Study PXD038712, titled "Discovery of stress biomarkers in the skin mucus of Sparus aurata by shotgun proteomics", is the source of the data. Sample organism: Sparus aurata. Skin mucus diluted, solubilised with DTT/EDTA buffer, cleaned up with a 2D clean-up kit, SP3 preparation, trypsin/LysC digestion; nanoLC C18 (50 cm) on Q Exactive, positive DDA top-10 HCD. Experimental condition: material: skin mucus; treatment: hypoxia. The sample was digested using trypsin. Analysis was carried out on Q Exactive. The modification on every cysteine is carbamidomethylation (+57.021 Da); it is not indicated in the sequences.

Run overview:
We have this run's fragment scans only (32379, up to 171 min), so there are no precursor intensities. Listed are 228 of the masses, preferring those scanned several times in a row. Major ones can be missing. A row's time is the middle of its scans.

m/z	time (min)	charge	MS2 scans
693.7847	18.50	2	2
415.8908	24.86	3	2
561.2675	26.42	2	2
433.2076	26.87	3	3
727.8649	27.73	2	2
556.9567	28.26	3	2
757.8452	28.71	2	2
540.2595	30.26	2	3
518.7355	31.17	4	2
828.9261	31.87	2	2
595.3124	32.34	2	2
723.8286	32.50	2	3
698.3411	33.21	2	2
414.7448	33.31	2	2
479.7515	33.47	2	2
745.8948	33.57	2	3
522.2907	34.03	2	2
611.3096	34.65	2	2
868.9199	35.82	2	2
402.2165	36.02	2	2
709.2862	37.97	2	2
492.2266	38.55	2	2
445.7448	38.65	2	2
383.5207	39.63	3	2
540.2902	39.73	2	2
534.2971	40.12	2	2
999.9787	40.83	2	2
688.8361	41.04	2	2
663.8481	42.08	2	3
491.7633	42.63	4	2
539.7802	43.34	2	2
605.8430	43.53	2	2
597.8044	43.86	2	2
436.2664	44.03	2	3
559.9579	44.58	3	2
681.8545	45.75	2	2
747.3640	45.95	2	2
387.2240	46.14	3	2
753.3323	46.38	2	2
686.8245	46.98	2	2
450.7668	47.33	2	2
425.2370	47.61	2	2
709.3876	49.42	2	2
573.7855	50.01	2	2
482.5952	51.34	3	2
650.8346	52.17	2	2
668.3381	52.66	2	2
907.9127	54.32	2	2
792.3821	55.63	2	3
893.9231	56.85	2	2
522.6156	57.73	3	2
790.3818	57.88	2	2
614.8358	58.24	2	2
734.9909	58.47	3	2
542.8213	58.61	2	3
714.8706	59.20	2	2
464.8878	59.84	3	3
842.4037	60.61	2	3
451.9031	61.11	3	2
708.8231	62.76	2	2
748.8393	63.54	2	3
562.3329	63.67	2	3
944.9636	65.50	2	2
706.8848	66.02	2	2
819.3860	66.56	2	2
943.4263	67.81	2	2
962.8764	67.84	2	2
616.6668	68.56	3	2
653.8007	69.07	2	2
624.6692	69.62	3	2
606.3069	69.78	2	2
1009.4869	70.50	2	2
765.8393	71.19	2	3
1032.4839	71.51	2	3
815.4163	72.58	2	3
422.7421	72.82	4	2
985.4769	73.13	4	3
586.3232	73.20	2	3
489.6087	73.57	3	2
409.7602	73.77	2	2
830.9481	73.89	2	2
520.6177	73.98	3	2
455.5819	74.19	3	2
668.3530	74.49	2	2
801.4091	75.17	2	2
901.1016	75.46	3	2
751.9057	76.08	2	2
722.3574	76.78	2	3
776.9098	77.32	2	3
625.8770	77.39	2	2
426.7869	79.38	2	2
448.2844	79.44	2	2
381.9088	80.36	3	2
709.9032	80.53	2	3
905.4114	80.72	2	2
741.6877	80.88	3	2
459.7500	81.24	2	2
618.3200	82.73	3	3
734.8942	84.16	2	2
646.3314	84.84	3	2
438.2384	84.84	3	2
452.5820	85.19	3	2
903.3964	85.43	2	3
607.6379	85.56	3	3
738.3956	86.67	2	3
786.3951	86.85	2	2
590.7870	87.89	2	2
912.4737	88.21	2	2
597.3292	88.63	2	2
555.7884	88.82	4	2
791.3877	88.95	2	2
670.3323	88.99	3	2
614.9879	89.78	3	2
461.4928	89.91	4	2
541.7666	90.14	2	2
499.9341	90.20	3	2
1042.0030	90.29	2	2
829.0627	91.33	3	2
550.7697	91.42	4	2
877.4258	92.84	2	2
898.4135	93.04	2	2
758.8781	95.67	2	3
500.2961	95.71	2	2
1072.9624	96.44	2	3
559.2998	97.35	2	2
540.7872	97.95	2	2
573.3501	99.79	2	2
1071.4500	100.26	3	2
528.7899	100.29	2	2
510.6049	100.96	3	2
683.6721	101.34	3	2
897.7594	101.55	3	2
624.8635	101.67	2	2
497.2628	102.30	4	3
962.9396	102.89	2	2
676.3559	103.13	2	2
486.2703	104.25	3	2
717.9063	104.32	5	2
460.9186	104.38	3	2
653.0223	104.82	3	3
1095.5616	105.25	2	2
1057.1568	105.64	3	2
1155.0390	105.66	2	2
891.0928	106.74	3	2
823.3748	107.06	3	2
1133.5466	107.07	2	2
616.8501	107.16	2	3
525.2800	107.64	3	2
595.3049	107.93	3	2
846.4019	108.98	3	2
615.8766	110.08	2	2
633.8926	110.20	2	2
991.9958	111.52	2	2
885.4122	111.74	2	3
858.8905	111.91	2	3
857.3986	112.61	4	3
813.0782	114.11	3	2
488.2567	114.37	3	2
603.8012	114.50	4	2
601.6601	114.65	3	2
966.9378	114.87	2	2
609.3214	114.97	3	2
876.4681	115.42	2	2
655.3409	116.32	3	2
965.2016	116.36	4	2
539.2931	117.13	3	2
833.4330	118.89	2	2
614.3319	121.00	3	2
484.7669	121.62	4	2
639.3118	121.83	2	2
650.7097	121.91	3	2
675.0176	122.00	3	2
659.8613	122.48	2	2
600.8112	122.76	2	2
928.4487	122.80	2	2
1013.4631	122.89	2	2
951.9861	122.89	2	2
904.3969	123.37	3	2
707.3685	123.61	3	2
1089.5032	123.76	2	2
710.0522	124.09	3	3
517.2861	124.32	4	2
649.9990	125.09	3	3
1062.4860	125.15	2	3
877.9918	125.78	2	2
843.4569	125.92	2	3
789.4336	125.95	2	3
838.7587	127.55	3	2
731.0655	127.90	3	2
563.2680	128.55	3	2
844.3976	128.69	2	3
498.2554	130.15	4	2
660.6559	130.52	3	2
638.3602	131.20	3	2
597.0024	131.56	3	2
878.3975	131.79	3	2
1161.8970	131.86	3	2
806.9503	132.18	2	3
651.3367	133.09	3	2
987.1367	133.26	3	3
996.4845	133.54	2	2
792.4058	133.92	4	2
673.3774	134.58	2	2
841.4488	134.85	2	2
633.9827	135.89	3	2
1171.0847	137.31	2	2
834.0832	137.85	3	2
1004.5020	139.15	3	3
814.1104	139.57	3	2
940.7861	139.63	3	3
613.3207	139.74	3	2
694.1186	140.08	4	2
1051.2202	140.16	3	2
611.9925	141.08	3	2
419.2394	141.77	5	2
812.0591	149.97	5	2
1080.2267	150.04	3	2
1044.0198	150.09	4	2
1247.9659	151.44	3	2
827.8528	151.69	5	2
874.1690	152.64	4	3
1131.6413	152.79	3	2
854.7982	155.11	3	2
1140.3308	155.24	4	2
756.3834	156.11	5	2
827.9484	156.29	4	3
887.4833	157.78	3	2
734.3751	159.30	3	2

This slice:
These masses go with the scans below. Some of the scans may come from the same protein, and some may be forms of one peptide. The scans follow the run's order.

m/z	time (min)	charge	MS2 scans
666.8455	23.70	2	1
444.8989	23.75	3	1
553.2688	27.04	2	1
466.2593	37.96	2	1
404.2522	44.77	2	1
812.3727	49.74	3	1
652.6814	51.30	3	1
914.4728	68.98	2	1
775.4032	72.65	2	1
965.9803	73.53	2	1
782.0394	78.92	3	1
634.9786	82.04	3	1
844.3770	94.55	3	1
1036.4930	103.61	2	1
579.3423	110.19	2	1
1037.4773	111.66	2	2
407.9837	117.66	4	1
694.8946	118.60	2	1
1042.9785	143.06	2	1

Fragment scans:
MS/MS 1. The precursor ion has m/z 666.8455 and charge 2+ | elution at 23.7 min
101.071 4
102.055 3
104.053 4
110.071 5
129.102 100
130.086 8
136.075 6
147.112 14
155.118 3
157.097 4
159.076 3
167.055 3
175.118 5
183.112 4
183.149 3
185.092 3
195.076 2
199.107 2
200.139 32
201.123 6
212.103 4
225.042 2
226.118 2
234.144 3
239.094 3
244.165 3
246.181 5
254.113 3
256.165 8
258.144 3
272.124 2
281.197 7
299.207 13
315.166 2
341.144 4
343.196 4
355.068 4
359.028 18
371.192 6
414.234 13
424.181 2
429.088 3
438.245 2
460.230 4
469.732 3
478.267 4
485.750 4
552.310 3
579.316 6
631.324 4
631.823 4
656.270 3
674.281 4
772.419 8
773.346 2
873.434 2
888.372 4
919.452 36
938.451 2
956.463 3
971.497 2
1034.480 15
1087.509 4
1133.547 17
ID: AKVDPNETTMVK (0.99)
Fragment annotation:
  129.102 y1-H2O
  919.452 y8
  200.139 b2
  1133.547 y10
  1034.480 y9
  147.112 y1
  414.234 b4
  299.207 b3
  130.086 y1-NH3
  281.197 b3-H2O
  579.316 y5
  246.181 y2
  183.112 b2-NH3
  478.267 y4
  343.196 internal KVD
  631.823 y11++ isotope
  104.053 Imm-M
  460.230 y8++
  1087.509 b10
  631.324 y11++
  212.103 internal PN
  341.144 internal PNE
  674.281 internal PNETTM
  956.463 b9
  469.732 b9-H2O++
  102.055 Imm-E
  938.451 b9-H2O

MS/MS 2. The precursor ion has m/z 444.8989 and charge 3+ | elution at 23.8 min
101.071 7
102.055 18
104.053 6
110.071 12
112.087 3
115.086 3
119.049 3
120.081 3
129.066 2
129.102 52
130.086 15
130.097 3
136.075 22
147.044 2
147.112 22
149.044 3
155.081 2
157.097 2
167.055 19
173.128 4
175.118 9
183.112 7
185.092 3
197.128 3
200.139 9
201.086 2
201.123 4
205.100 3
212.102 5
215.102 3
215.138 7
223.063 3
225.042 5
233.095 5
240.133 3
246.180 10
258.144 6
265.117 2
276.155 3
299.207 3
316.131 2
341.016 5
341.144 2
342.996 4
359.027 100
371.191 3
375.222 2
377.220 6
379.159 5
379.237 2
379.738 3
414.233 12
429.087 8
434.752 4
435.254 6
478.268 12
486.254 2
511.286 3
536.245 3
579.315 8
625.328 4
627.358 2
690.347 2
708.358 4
Same neutral mass as scan 1, at another charge and at about the same time. Recurring here: that scan's b2, b3, b4, y1, y2, y4 and y5.
ID: AKVDPNETTMVK (0.99)
Fragment annotation:
  129.102 y1-H2O
  147.112 y1
  102.055 Imm-E
  130.086 y1-NH3
  414.233 b4
  478.268 y4
  246.180 y2
  200.139 b2
  579.315 y5
  183.112 b2-NH3
  104.053 Imm-M
  377.220 y3
  708.358 y6
  625.328 b6
  511.286 b5
  299.207 b3
  341.144 internal PNE
  690.347 y6-H2O

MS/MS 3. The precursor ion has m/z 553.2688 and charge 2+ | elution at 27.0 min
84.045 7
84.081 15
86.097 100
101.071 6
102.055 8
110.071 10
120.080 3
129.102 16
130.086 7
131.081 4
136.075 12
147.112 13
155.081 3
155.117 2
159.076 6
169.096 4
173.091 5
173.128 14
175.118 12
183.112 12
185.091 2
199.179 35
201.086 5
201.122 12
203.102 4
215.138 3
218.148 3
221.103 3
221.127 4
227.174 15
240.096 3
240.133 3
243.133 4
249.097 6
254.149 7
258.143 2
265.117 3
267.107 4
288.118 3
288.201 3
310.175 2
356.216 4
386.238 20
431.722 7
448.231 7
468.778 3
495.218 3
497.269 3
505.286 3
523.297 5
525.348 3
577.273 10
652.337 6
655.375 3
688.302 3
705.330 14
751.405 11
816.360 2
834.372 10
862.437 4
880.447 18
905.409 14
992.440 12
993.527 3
ID: LSAEQECIR (0.99)
Fragment annotation:
  86.097 Imm-L/I
  705.330 y5
  905.409 y7
  173.128 a2
  992.440 y8
  175.118 y1
  201.122 b2
  183.112 b2-H2O
  834.372 y6
  577.273 y4
  102.055 Imm-E
  254.149 b3-H2O
  84.045 Imm-E-H2O
  448.231 y3
  101.071 Imm-Q
  159.076 internal SA
  173.091 internal AE-CO
  201.086 internal AE
  131.081 internal SA-CO
  688.302 y5-NH3
  288.201 y2
  288.118 internal SAE
  816.360 y6-H2O
Apparently also in the isolation window: LLEVEHPAAK (2+), giving y1 147.112, y2 218.148, b2 227.174, b3 356.216, y4 386.238, y5 523.297, y6 652.337, y7 751.405, y8 880.447, y9 993.527

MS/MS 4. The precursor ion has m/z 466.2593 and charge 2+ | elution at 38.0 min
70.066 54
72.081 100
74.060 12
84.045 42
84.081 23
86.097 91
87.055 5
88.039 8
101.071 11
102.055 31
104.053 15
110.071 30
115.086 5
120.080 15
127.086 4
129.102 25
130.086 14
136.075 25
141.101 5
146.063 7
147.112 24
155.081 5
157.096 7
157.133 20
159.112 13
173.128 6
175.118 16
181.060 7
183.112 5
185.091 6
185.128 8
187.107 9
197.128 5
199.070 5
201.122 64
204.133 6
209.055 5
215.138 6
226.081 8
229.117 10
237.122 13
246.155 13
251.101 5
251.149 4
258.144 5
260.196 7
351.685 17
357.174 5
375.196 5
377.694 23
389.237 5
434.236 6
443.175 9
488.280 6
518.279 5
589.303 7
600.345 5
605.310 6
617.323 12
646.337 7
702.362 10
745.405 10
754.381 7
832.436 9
ID: VSVQELEK (0.98)
Fragment annotation:
  72.081 Imm-V
  86.097 Imm-L/I
  84.045 Imm-E-H2O
  102.055 Imm-E
  129.102 y1-H2O
  147.112 y1
  84.081 Imm-K-NH3
  130.086 y1-NH3
  159.112 a2
  101.071 Imm-Q
  745.405 y6
  187.107 b2
  832.436 y7
  646.337 y5
  389.237 y3
  258.144 y2-H2O
  518.279 y4
  357.174 internal VQE

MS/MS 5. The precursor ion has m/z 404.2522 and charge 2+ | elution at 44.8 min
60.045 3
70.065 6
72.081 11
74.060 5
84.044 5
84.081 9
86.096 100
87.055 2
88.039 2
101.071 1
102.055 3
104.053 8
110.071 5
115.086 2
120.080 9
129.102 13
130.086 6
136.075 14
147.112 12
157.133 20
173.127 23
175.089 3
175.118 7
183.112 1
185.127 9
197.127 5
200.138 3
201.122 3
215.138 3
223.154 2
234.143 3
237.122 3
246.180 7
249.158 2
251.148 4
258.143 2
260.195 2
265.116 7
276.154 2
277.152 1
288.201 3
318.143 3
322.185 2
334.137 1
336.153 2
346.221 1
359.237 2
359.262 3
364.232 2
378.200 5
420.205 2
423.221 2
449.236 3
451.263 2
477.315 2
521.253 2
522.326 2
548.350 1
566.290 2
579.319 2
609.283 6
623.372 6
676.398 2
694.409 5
ID: LATYLVK (0.99)
Fragment annotation:
  86.096 Imm-L/I
  157.133 a2
  136.075 Imm-Y
  129.102 y1-H2O
  147.112 y1
  72.081 Imm-V
  185.127 b2
  84.081 Imm-K-NH3
  246.180 y2
  265.116 internal TY
  623.372 y5
  130.086 y1-NH3
  694.409 y6
  378.200 internal TYL
  74.060 Imm-T
  359.262 y3
  237.122 internal TY-CO
  318.143 internal ATY-H2O
  449.236 b4
  336.153 internal ATY
  676.398 y6-H2O
  249.158 internal YL-CO
  522.326 y4
  277.152 internal YL

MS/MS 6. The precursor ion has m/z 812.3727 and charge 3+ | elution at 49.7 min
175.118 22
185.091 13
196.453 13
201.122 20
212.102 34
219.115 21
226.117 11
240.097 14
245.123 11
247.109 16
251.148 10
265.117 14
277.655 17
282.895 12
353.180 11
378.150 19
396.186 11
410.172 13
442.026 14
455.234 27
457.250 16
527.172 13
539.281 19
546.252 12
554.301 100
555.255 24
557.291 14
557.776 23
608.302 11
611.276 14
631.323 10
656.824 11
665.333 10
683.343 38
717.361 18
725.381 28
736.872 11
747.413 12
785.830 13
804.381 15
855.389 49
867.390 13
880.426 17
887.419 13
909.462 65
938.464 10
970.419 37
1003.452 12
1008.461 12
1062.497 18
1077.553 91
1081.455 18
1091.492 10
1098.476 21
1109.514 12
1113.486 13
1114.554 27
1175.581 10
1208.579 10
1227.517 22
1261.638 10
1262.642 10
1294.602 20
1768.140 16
ID: SR[+0.9840]IKEDYDTVEQDGDEPGPQR (0.90)
Fragment annotation:
  554.301 y5
  855.389 y8
  683.343 y6
  970.419 y9
  555.255 b9++
  175.118 y1
  1227.517 y11
  1098.476 y10
  1081.455 y10-NH3
  277.655 y5++
  457.250 y4
  1109.514 b9
  1008.461 b8
  546.252 b9-H2O++
  245.123 b2
  665.333 y6-H2O
  1208.579 b10
  1091.492 b9-H2O

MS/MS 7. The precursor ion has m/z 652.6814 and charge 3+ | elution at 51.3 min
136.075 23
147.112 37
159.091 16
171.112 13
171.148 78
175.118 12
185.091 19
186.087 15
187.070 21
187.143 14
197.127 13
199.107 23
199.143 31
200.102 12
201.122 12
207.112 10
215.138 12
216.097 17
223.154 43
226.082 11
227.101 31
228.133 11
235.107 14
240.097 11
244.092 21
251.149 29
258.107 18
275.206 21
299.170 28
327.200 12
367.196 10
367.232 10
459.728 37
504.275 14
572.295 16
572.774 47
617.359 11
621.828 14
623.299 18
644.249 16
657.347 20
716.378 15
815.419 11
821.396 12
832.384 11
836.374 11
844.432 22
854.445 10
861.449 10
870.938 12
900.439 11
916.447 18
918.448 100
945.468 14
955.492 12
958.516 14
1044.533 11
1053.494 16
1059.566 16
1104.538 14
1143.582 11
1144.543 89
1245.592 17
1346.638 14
ID: VVQGLLTTPEPSQDTDKK (0.99)
Fragment annotation:
  918.448 y8
  1144.543 y10
  171.148 a2
  572.774 y10++
  459.728 y8++
  147.112 y1
  199.143 b2
  227.101 internal PE
  299.170 internal QGL
  199.107 internal TP
  244.092 internal QD
  275.206 y2
  185.091 internal PS
  623.299 y11++
  1245.592 y11
  216.097 internal SQ
  644.249 internal PSQDTD
  186.087 internal QG
  1346.638 y12
  187.143 internal LT-CO
  171.112 internal GL
  197.127 internal LT-H2O
  870.938 y16-NH3++
  327.200 b3
  821.396 y7
  215.138 internal LT
  815.419 y15++
  900.439 y8-H2O
  228.133 internal VQ
  367.196 b4-NH3

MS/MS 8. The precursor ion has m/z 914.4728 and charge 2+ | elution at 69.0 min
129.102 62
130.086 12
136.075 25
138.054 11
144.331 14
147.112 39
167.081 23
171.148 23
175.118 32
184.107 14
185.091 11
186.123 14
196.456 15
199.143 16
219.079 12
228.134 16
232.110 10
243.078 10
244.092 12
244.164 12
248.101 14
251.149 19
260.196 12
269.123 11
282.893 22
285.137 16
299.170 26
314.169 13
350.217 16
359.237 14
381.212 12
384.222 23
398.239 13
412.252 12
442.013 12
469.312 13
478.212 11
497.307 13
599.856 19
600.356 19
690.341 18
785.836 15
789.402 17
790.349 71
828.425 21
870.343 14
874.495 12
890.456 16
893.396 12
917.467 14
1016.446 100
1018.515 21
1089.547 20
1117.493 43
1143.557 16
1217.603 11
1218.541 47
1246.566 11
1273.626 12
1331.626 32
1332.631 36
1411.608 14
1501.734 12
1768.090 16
Against scan 7, the neutral mass is about 128.09 Da lighter. Recurring here: that scan's b2 and y1. Shifted by that mass: scan 7's y8 to 790.349 (y7 here), y10 to 1016.446 (y9 here), y11 to 1117.493 (y10 here), y12 to 1218.541 (y11 here).
ID: VVQGLLTTPEPSQDTDK (0.99)
Fragment annotation:
  1016.446 y9
  790.349 y7
  129.102 y1-H2O
  1218.541 y11
  1117.493 y10
  147.112 y1
  1332.631 y12 isotope
  1331.626 y12
  299.170 internal QGL
  384.222 b4
  171.148 a2
  199.143 b2
  497.307 b5
  469.312 a5
  398.239 internal VQGL
  412.252 internal QGLL
  130.086 y1-NH3
  1501.734 y14
  478.212 y4

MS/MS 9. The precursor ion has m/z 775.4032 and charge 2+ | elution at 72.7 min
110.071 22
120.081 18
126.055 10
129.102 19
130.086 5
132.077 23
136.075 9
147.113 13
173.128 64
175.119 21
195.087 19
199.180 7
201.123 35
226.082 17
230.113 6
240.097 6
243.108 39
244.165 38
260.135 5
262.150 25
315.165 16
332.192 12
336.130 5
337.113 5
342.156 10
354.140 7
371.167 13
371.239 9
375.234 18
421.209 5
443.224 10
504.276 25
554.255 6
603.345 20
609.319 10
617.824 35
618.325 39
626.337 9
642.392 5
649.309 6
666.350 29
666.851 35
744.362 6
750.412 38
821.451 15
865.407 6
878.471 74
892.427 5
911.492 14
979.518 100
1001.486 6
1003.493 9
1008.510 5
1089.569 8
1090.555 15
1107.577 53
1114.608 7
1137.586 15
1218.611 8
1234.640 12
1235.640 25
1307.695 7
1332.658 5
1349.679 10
ID: SINQQTGAFVEISR (0.99)
Fragment annotation:
  979.518 y9
  878.471 y8
  173.128 a2
  1107.577 y10
  243.108 internal NQ
  618.325 y11++
  750.412 y6
  201.123 b2
  1235.640 y11
  262.150 y2
  504.276 y4
  175.119 y1
  603.345 y5
  375.234 y3
  120.081 Imm-F
  315.165 b3
  821.451 y7
  1090.555 y10-NH3
  371.167 internal NQQ
  609.319 y11-H2O++
  443.224 b4
  1349.679 y12
  1218.611 y11-NH3
  1089.569 y10-H2O
  230.113 internal QT
  554.255 b5-NH3
  1332.658 y12-NH3

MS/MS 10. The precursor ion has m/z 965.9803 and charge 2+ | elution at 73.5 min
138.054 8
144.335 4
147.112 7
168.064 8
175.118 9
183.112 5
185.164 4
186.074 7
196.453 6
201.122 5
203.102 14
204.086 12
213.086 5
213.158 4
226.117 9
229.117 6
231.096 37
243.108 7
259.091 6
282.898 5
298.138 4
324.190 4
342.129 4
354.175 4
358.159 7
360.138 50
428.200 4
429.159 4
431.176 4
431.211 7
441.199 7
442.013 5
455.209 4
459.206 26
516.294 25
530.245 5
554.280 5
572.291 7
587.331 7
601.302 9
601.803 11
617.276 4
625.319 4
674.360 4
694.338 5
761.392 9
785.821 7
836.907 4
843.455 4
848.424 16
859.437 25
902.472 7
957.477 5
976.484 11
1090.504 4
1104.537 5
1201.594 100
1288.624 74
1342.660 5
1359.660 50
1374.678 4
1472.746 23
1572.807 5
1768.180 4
ID: TEEVLASPQQSSSAPMLR (0.99)
Fragment annotation:
  1201.594 y11
  1288.624 y12
  360.138 b3
  1359.660 y13
  231.096 b2
  459.206 b4
  516.294 y4
  1472.746 y14
  848.424 y8
  203.102 a2
  976.484 y9
  601.803 y11++ isotope
  175.118 y1
  601.302 y11++
  761.392 y7
  226.117 internal PQ
  587.331 y5
  441.199 b4-H2O
  572.291 b5
  358.159 internal EEV
  431.211 a4
  229.117 internal EV
  259.091 internal EE
  213.086 b2-H2O
  554.280 b5-H2O
  1104.537 y10
  201.122 internal EV-CO
  213.158 internal VL
  185.164 internal VL-CO
  674.360 y6
  354.175 internal PQQ
  625.319 b6-H2O
  342.129 b3-H2O

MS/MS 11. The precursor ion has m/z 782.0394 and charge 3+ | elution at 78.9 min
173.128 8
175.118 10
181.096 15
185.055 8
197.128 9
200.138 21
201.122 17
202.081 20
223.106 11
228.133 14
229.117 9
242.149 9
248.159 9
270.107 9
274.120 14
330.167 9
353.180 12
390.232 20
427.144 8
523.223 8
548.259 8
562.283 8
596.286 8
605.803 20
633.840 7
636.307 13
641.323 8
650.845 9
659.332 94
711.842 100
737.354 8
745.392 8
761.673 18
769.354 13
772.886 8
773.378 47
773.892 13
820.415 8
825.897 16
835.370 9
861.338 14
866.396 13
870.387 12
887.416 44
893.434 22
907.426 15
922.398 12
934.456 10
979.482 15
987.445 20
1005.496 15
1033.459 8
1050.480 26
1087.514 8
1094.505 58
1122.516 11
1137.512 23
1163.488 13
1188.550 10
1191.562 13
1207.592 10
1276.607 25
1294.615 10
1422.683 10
ID: SNPSHLTELDLSYNNPGDSGVK (0.99)
Fragment annotation:
  659.332 y7
  1094.505 b10
  773.378 y8
  887.416 y9
  1050.480 y10
  1276.607 b12-H2O
  1137.512 y11
  202.081 b2
  390.232 y4
  201.122 internal LS
  979.482 b9
  866.396 b8
  636.307 b6
  870.387 y9-NH3
  1294.615 b12
  1207.592 b11
  330.167 y7++
  229.117 internal LD
  270.107 internal PGD
  185.055 b2-NH3
  737.354 b7
  641.323 y7-H2O
  1033.459 y10-NH3
  173.128 internal LS-CO
  562.283 y6
  523.223 b5

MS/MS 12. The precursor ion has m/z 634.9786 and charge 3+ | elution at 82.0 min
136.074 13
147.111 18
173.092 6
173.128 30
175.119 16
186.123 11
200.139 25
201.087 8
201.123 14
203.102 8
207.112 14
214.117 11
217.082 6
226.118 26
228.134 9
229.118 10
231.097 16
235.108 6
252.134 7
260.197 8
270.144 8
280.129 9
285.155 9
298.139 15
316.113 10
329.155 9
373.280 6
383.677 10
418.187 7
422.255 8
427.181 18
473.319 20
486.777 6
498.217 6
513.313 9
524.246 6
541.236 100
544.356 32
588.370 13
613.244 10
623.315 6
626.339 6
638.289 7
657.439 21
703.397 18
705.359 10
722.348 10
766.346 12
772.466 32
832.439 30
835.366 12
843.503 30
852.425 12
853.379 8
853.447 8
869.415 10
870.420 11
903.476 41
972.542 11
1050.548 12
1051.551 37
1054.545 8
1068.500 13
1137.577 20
ID: GRDPDPQSFAEDSQLLK (0.99)
Fragment annotation:
  541.236 b5
  903.476 y8
  832.439 y7
  1137.577 y10
  147.111 y1
  703.397 y6
  588.370 y5
  766.346 b7
  835.366 b8-H2O
  1050.548 y9
  383.677 b7++
  316.113 internal AED
  329.155 b3
  853.379 b8
  260.197 y2
  418.187 b8-H2O++
  638.289 b6
  373.280 y3

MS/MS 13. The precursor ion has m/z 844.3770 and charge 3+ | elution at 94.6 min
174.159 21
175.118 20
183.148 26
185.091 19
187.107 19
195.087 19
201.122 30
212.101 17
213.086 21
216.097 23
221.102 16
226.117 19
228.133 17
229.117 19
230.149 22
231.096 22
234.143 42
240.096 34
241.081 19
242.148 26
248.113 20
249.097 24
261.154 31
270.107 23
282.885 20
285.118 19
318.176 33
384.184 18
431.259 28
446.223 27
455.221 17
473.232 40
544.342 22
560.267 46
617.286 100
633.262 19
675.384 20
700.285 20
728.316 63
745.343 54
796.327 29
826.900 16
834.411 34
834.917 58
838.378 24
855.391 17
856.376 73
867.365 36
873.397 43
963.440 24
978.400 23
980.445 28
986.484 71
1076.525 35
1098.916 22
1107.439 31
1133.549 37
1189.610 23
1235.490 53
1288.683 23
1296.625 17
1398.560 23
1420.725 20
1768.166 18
ID: TKIDCDNMEQYFIQQGGGPDSK (0.99)
Fragment annotation:
  617.286 y7
  856.376 y9-NH3
  986.484 y10
  728.316 y8-NH3
  745.343 y8
  1235.490 b10
  560.267 y6
  873.397 y9
  234.143 y2
  1133.549 y11
  1107.439 b9
  201.122 internal ID-CO
  446.223 y4
  242.148 internal IQ
  838.378 precursor-H2O+++
  270.107 internal GPD
  1398.560 b11
  978.400 b8
  230.149 b2
  213.086 internal PD
  229.117 internal ID
  185.091 internal PD-CO
  1296.625 y12
  212.101 internal GGP
  855.391 y9-H2O

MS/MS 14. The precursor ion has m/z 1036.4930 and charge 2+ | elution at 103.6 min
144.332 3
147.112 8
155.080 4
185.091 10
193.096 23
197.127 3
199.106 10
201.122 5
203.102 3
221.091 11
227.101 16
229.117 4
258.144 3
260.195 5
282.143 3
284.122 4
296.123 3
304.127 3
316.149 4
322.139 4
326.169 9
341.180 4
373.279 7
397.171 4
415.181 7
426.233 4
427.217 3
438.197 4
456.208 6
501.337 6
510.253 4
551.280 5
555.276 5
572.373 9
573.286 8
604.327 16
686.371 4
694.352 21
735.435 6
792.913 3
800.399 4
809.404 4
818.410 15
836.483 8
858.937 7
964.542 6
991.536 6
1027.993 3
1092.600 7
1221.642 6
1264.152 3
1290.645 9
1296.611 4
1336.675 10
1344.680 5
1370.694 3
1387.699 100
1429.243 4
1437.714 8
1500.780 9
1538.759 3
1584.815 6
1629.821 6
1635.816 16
ID: GYTDPTTDEQQTYAQLLK (0.99)
Fragment annotation:
  193.096 a2
  1635.816 y14
  818.410 y14++
  221.091 b2
  1336.675 y11
  572.373 y5
  1437.714 y12
  836.483 y7
  147.112 y1
  1092.600 y9
  373.279 y3
  415.181 internal TDPT
  964.542 y8
  735.435 y6
  1221.642 y10
  501.337 y4
  260.195 y2
  809.404 y14-H2O++
  322.139 b3
  1538.759 y13
  304.127 b3-H2O
Apparently also in the isolation window: TGVSVEIPPSDSSSETVILR (2+), giving b3 258.144, b6 573.286, b7 686.371, y9 991.536, y12 1290.645, y13 1387.699, y14 1500.780, y15 1629.821

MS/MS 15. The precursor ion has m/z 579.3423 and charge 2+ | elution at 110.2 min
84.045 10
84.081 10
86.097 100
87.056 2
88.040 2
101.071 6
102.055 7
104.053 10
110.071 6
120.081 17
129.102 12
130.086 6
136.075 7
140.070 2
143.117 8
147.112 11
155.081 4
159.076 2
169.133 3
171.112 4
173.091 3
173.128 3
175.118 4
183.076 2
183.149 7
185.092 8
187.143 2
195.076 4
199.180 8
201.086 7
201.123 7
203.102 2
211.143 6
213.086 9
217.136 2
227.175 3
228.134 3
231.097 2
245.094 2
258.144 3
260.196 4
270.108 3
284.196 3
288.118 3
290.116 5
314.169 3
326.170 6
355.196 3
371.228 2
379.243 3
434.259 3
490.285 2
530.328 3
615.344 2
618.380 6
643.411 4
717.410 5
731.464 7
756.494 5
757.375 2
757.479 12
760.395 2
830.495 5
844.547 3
ID: ETGLPLLSLSK (0.98)
Fragment annotation:
  86.097 Imm-L/I
  757.479 y7
  129.102 y1-H2O
  147.112 y1
  84.045 Imm-E-H2O
  84.081 Imm-K-NH3
  213.086 b2-H2O
  199.180 internal LL-CO
  143.117 internal GL-CO
  102.055 a1
  201.123 internal LS
  183.149 internal LP-CO
  130.086 y1-NH3
  211.143 internal LP
  171.112 internal GL
  173.128 internal LS-CO
  227.175 internal LL
  379.243 y7++
  288.118 b3
  270.108 b3-H2O
  434.259 y4
  159.076 internal TG
  231.097 b2
  203.102 a2
Apparently also in the isolation window: DPIINITELK (2+), giving y2 260.196, b3 326.170, y4 490.285, y6 717.410, y7 830.495

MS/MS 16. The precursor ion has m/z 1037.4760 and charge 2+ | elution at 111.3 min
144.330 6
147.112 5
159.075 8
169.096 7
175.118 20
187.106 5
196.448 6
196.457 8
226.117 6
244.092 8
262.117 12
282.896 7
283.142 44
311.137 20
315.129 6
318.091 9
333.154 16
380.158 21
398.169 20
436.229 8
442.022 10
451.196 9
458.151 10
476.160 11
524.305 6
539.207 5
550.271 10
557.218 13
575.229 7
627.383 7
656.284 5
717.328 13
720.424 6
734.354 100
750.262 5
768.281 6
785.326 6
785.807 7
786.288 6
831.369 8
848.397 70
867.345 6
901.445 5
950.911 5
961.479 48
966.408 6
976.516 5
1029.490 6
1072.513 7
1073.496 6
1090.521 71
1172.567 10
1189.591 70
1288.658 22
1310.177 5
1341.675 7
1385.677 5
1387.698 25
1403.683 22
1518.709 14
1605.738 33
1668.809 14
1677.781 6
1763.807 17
ID: no confident match

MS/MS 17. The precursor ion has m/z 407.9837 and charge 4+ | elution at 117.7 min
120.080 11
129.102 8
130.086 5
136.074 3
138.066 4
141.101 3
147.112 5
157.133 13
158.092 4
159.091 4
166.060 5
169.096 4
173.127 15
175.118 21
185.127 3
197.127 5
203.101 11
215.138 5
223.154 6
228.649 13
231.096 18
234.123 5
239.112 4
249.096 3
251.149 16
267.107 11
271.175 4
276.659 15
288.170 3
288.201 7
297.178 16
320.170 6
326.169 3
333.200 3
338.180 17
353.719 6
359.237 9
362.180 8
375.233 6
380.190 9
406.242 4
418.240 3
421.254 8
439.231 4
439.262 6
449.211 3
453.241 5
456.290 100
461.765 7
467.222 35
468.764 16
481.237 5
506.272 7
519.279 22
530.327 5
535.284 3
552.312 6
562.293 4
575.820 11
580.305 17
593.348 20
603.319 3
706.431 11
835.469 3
ID: SLHELLTELHPALR (0.99)
Fragment annotation:
  456.290 y4
  467.222 b4
  175.118 y1
  593.348 y5
  231.096 internal TE
  338.180 b3
  580.305 b5
  297.178 y5++
  468.764 y8++
  251.149 internal LH
  173.127 a2
  157.133 internal AL-CO
  228.649 y4++
  267.107 internal HE
  706.431 y6
  203.101 internal TE-CO
  359.237 y3
  380.190 internal LHE
  362.180 internal LHE-H2O
  288.201 y2
  223.154 internal LH-CO
  353.719 y6++
  552.312 a5
  439.262 y4-NH3
  320.170 b3-H2O
  215.138 internal LT
  453.241 b8-H2O++
  481.237 internal TELH
  197.127 internal LT-H2O
  562.293 b5-H2O
  239.112 internal HE-CO
  169.096 internal PA
  271.175 y2-NH3
  158.092 y1-NH3
  141.101 internal PA-CO
  249.096 internal HE-H2O
  449.211 b4-H2O
  185.127 internal AL
  418.240 y7++
  835.469 y7

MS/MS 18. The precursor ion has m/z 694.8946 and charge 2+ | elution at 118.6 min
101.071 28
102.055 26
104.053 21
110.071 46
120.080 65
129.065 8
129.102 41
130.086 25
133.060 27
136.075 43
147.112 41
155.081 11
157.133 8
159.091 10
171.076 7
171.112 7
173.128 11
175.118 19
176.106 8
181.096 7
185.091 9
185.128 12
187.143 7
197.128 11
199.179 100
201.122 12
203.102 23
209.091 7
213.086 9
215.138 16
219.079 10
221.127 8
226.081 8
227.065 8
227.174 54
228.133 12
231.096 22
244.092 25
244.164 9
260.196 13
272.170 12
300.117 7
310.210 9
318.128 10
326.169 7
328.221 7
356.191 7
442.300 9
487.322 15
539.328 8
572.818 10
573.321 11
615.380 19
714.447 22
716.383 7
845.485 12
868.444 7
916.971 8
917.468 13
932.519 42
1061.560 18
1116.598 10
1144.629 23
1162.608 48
ID: ILTESMVQNLIK (0.99)
Fragment annotation:
  199.179 a2
  227.174 b2
  1162.608 y10
  932.519 y8
  147.112 y1
  129.102 y1-H2O
  101.071 Imm-Q
  102.055 Imm-E
  130.086 y1-NH3
  714.447 y6
  104.053 Imm-M
  615.380 y5
  1061.560 y9
  487.322 y4
  260.196 y2
  845.485 y7
  318.128 internal TES
  310.210 b3-H2O
  328.221 b3
  356.191 internal QNL
  300.117 internal TES-H2O

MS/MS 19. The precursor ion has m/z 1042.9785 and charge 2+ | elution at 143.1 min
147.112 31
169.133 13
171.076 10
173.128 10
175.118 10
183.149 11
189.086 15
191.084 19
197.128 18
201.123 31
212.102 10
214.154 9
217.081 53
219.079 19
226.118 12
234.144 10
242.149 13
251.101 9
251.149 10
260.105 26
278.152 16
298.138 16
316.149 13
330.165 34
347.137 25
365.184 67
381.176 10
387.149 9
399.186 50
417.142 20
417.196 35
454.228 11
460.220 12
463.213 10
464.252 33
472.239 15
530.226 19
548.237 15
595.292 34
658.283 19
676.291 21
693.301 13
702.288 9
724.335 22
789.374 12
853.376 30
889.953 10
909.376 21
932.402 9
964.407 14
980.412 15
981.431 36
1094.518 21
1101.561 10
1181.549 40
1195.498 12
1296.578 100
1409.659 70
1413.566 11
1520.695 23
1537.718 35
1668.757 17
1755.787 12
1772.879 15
ID: TDLSMQIDSLQEEMVSMK (0.99)
Fragment annotation:
  1296.578 y11
  1409.659 y12
  365.184 y3
  217.081 b2
  399.186 b4-H2O
  1181.549 y10
  981.431 y8
  417.196 b4
  1537.718 y13
  595.292 y5
  330.165 b3
  464.252 y4
  201.123 internal LS
  147.112 y1
  853.376 y7
  260.105 internal MQ
  347.137 internal SMQ
  1520.695 y13-NH3
  724.335 y6
  1094.518 y9
  676.291 b6
  219.079 internal SM
  530.226 b5-H2O
  658.283 b6-H2O
  191.084 internal SM-CO
  1668.757 y14
  298.138 internal DLS-H2O
  278.152 y2
  548.237 b5
  189.086 a2
  964.407 y8-NH3
  316.149 internal DLS
  242.149 internal QI
  1755.787 y15
  789.374 b7
  460.220 internal LSMQ
  173.128 internal LS-CO
  387.149 internal QEE
  214.154 internal QI-CO

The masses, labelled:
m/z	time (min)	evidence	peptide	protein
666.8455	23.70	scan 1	AKVDPNETTMVK	SAE1
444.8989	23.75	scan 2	AKVDPNETTMVK	SAE1
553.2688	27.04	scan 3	LSAEQECIR	pleca
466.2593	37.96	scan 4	VSVQELEK	pleca
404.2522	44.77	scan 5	LATYLVK	Keratin, type I cytoskeletal 13-like (A0A671WE89) (or a close relative)
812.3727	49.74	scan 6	SR[+0.9840]IKEDYDTVEQDGDEPGPQR	RBM8A
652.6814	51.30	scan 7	VVQGLLTTPEPSQDTDKK	NACHT, LRR and PYD domains-containing protein 5-like (A0A671TNV9)
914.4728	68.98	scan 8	VVQGLLTTPEPSQDTDK	NACHT, LRR and PYD domains-containing protein 5-like (A0A671TNV9)
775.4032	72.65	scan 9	SINQQTGAFVEISR	KHSRP
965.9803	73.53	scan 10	TEEVLASPQQSSSAPMLR	pleca
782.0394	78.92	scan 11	SNPSHLTELDLSYNNPGDSGVK	NACHT, LRR and PYD domains-containing protein 5-like (A0A671TNV9)
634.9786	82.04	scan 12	GRDPDPQSFAEDSQLLK	SAE1
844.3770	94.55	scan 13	TKIDCDNMEQYFIQQGGGPDSK	DDX1
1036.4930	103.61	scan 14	GYTDPTTDEQQTYAQLLK	pleca
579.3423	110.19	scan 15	ETGLPLLSLSK	pleca
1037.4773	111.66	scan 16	unassigned	-
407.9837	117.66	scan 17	SLHELLTELHPALR	NACHT, LRR and PYD domains-containing protein 5-like (A0A671TNV9)
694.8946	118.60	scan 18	ILTESMVQNLIK	DIAPH1
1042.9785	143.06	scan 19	TDLSMQIDSLQEEMVSMK	Keratin, type I cytoskeletal 13-like (A0A671WE89) (or a close relative)

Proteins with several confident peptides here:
- Scans 1, 2 and 12: 2 peptides of SUMO-activating enzyme subunit 1 (SAE1, A0A671WGM5). These scans cover residues 199-210 and 256-272 of its 348 residues.
- Scans 3, 4, 10, 14 and 15: 5 peptides of Plectin (pleca, A0A671YRC3). These scans cover residues 1248-1265, 1910-1918, 2880-2887, 3405-3415 and 4045-4062 of its 4731 residues.
- Scans 5 and 19: 2 peptides of Keratin, type I cytoskeletal 13-like (LOC115576003, A0A671WE89). These scans cover residues 112-118 and 219-236 of its 409 residues.
- Scans 7, 8, 11 and 17: 4 peptides of NACHT, LRR and PYD domains-containing protein 5-like (LOC115590254, A0A671TNV9). These scans cover residues 247-260, 585-602 and 779-800 of its 1010 residues.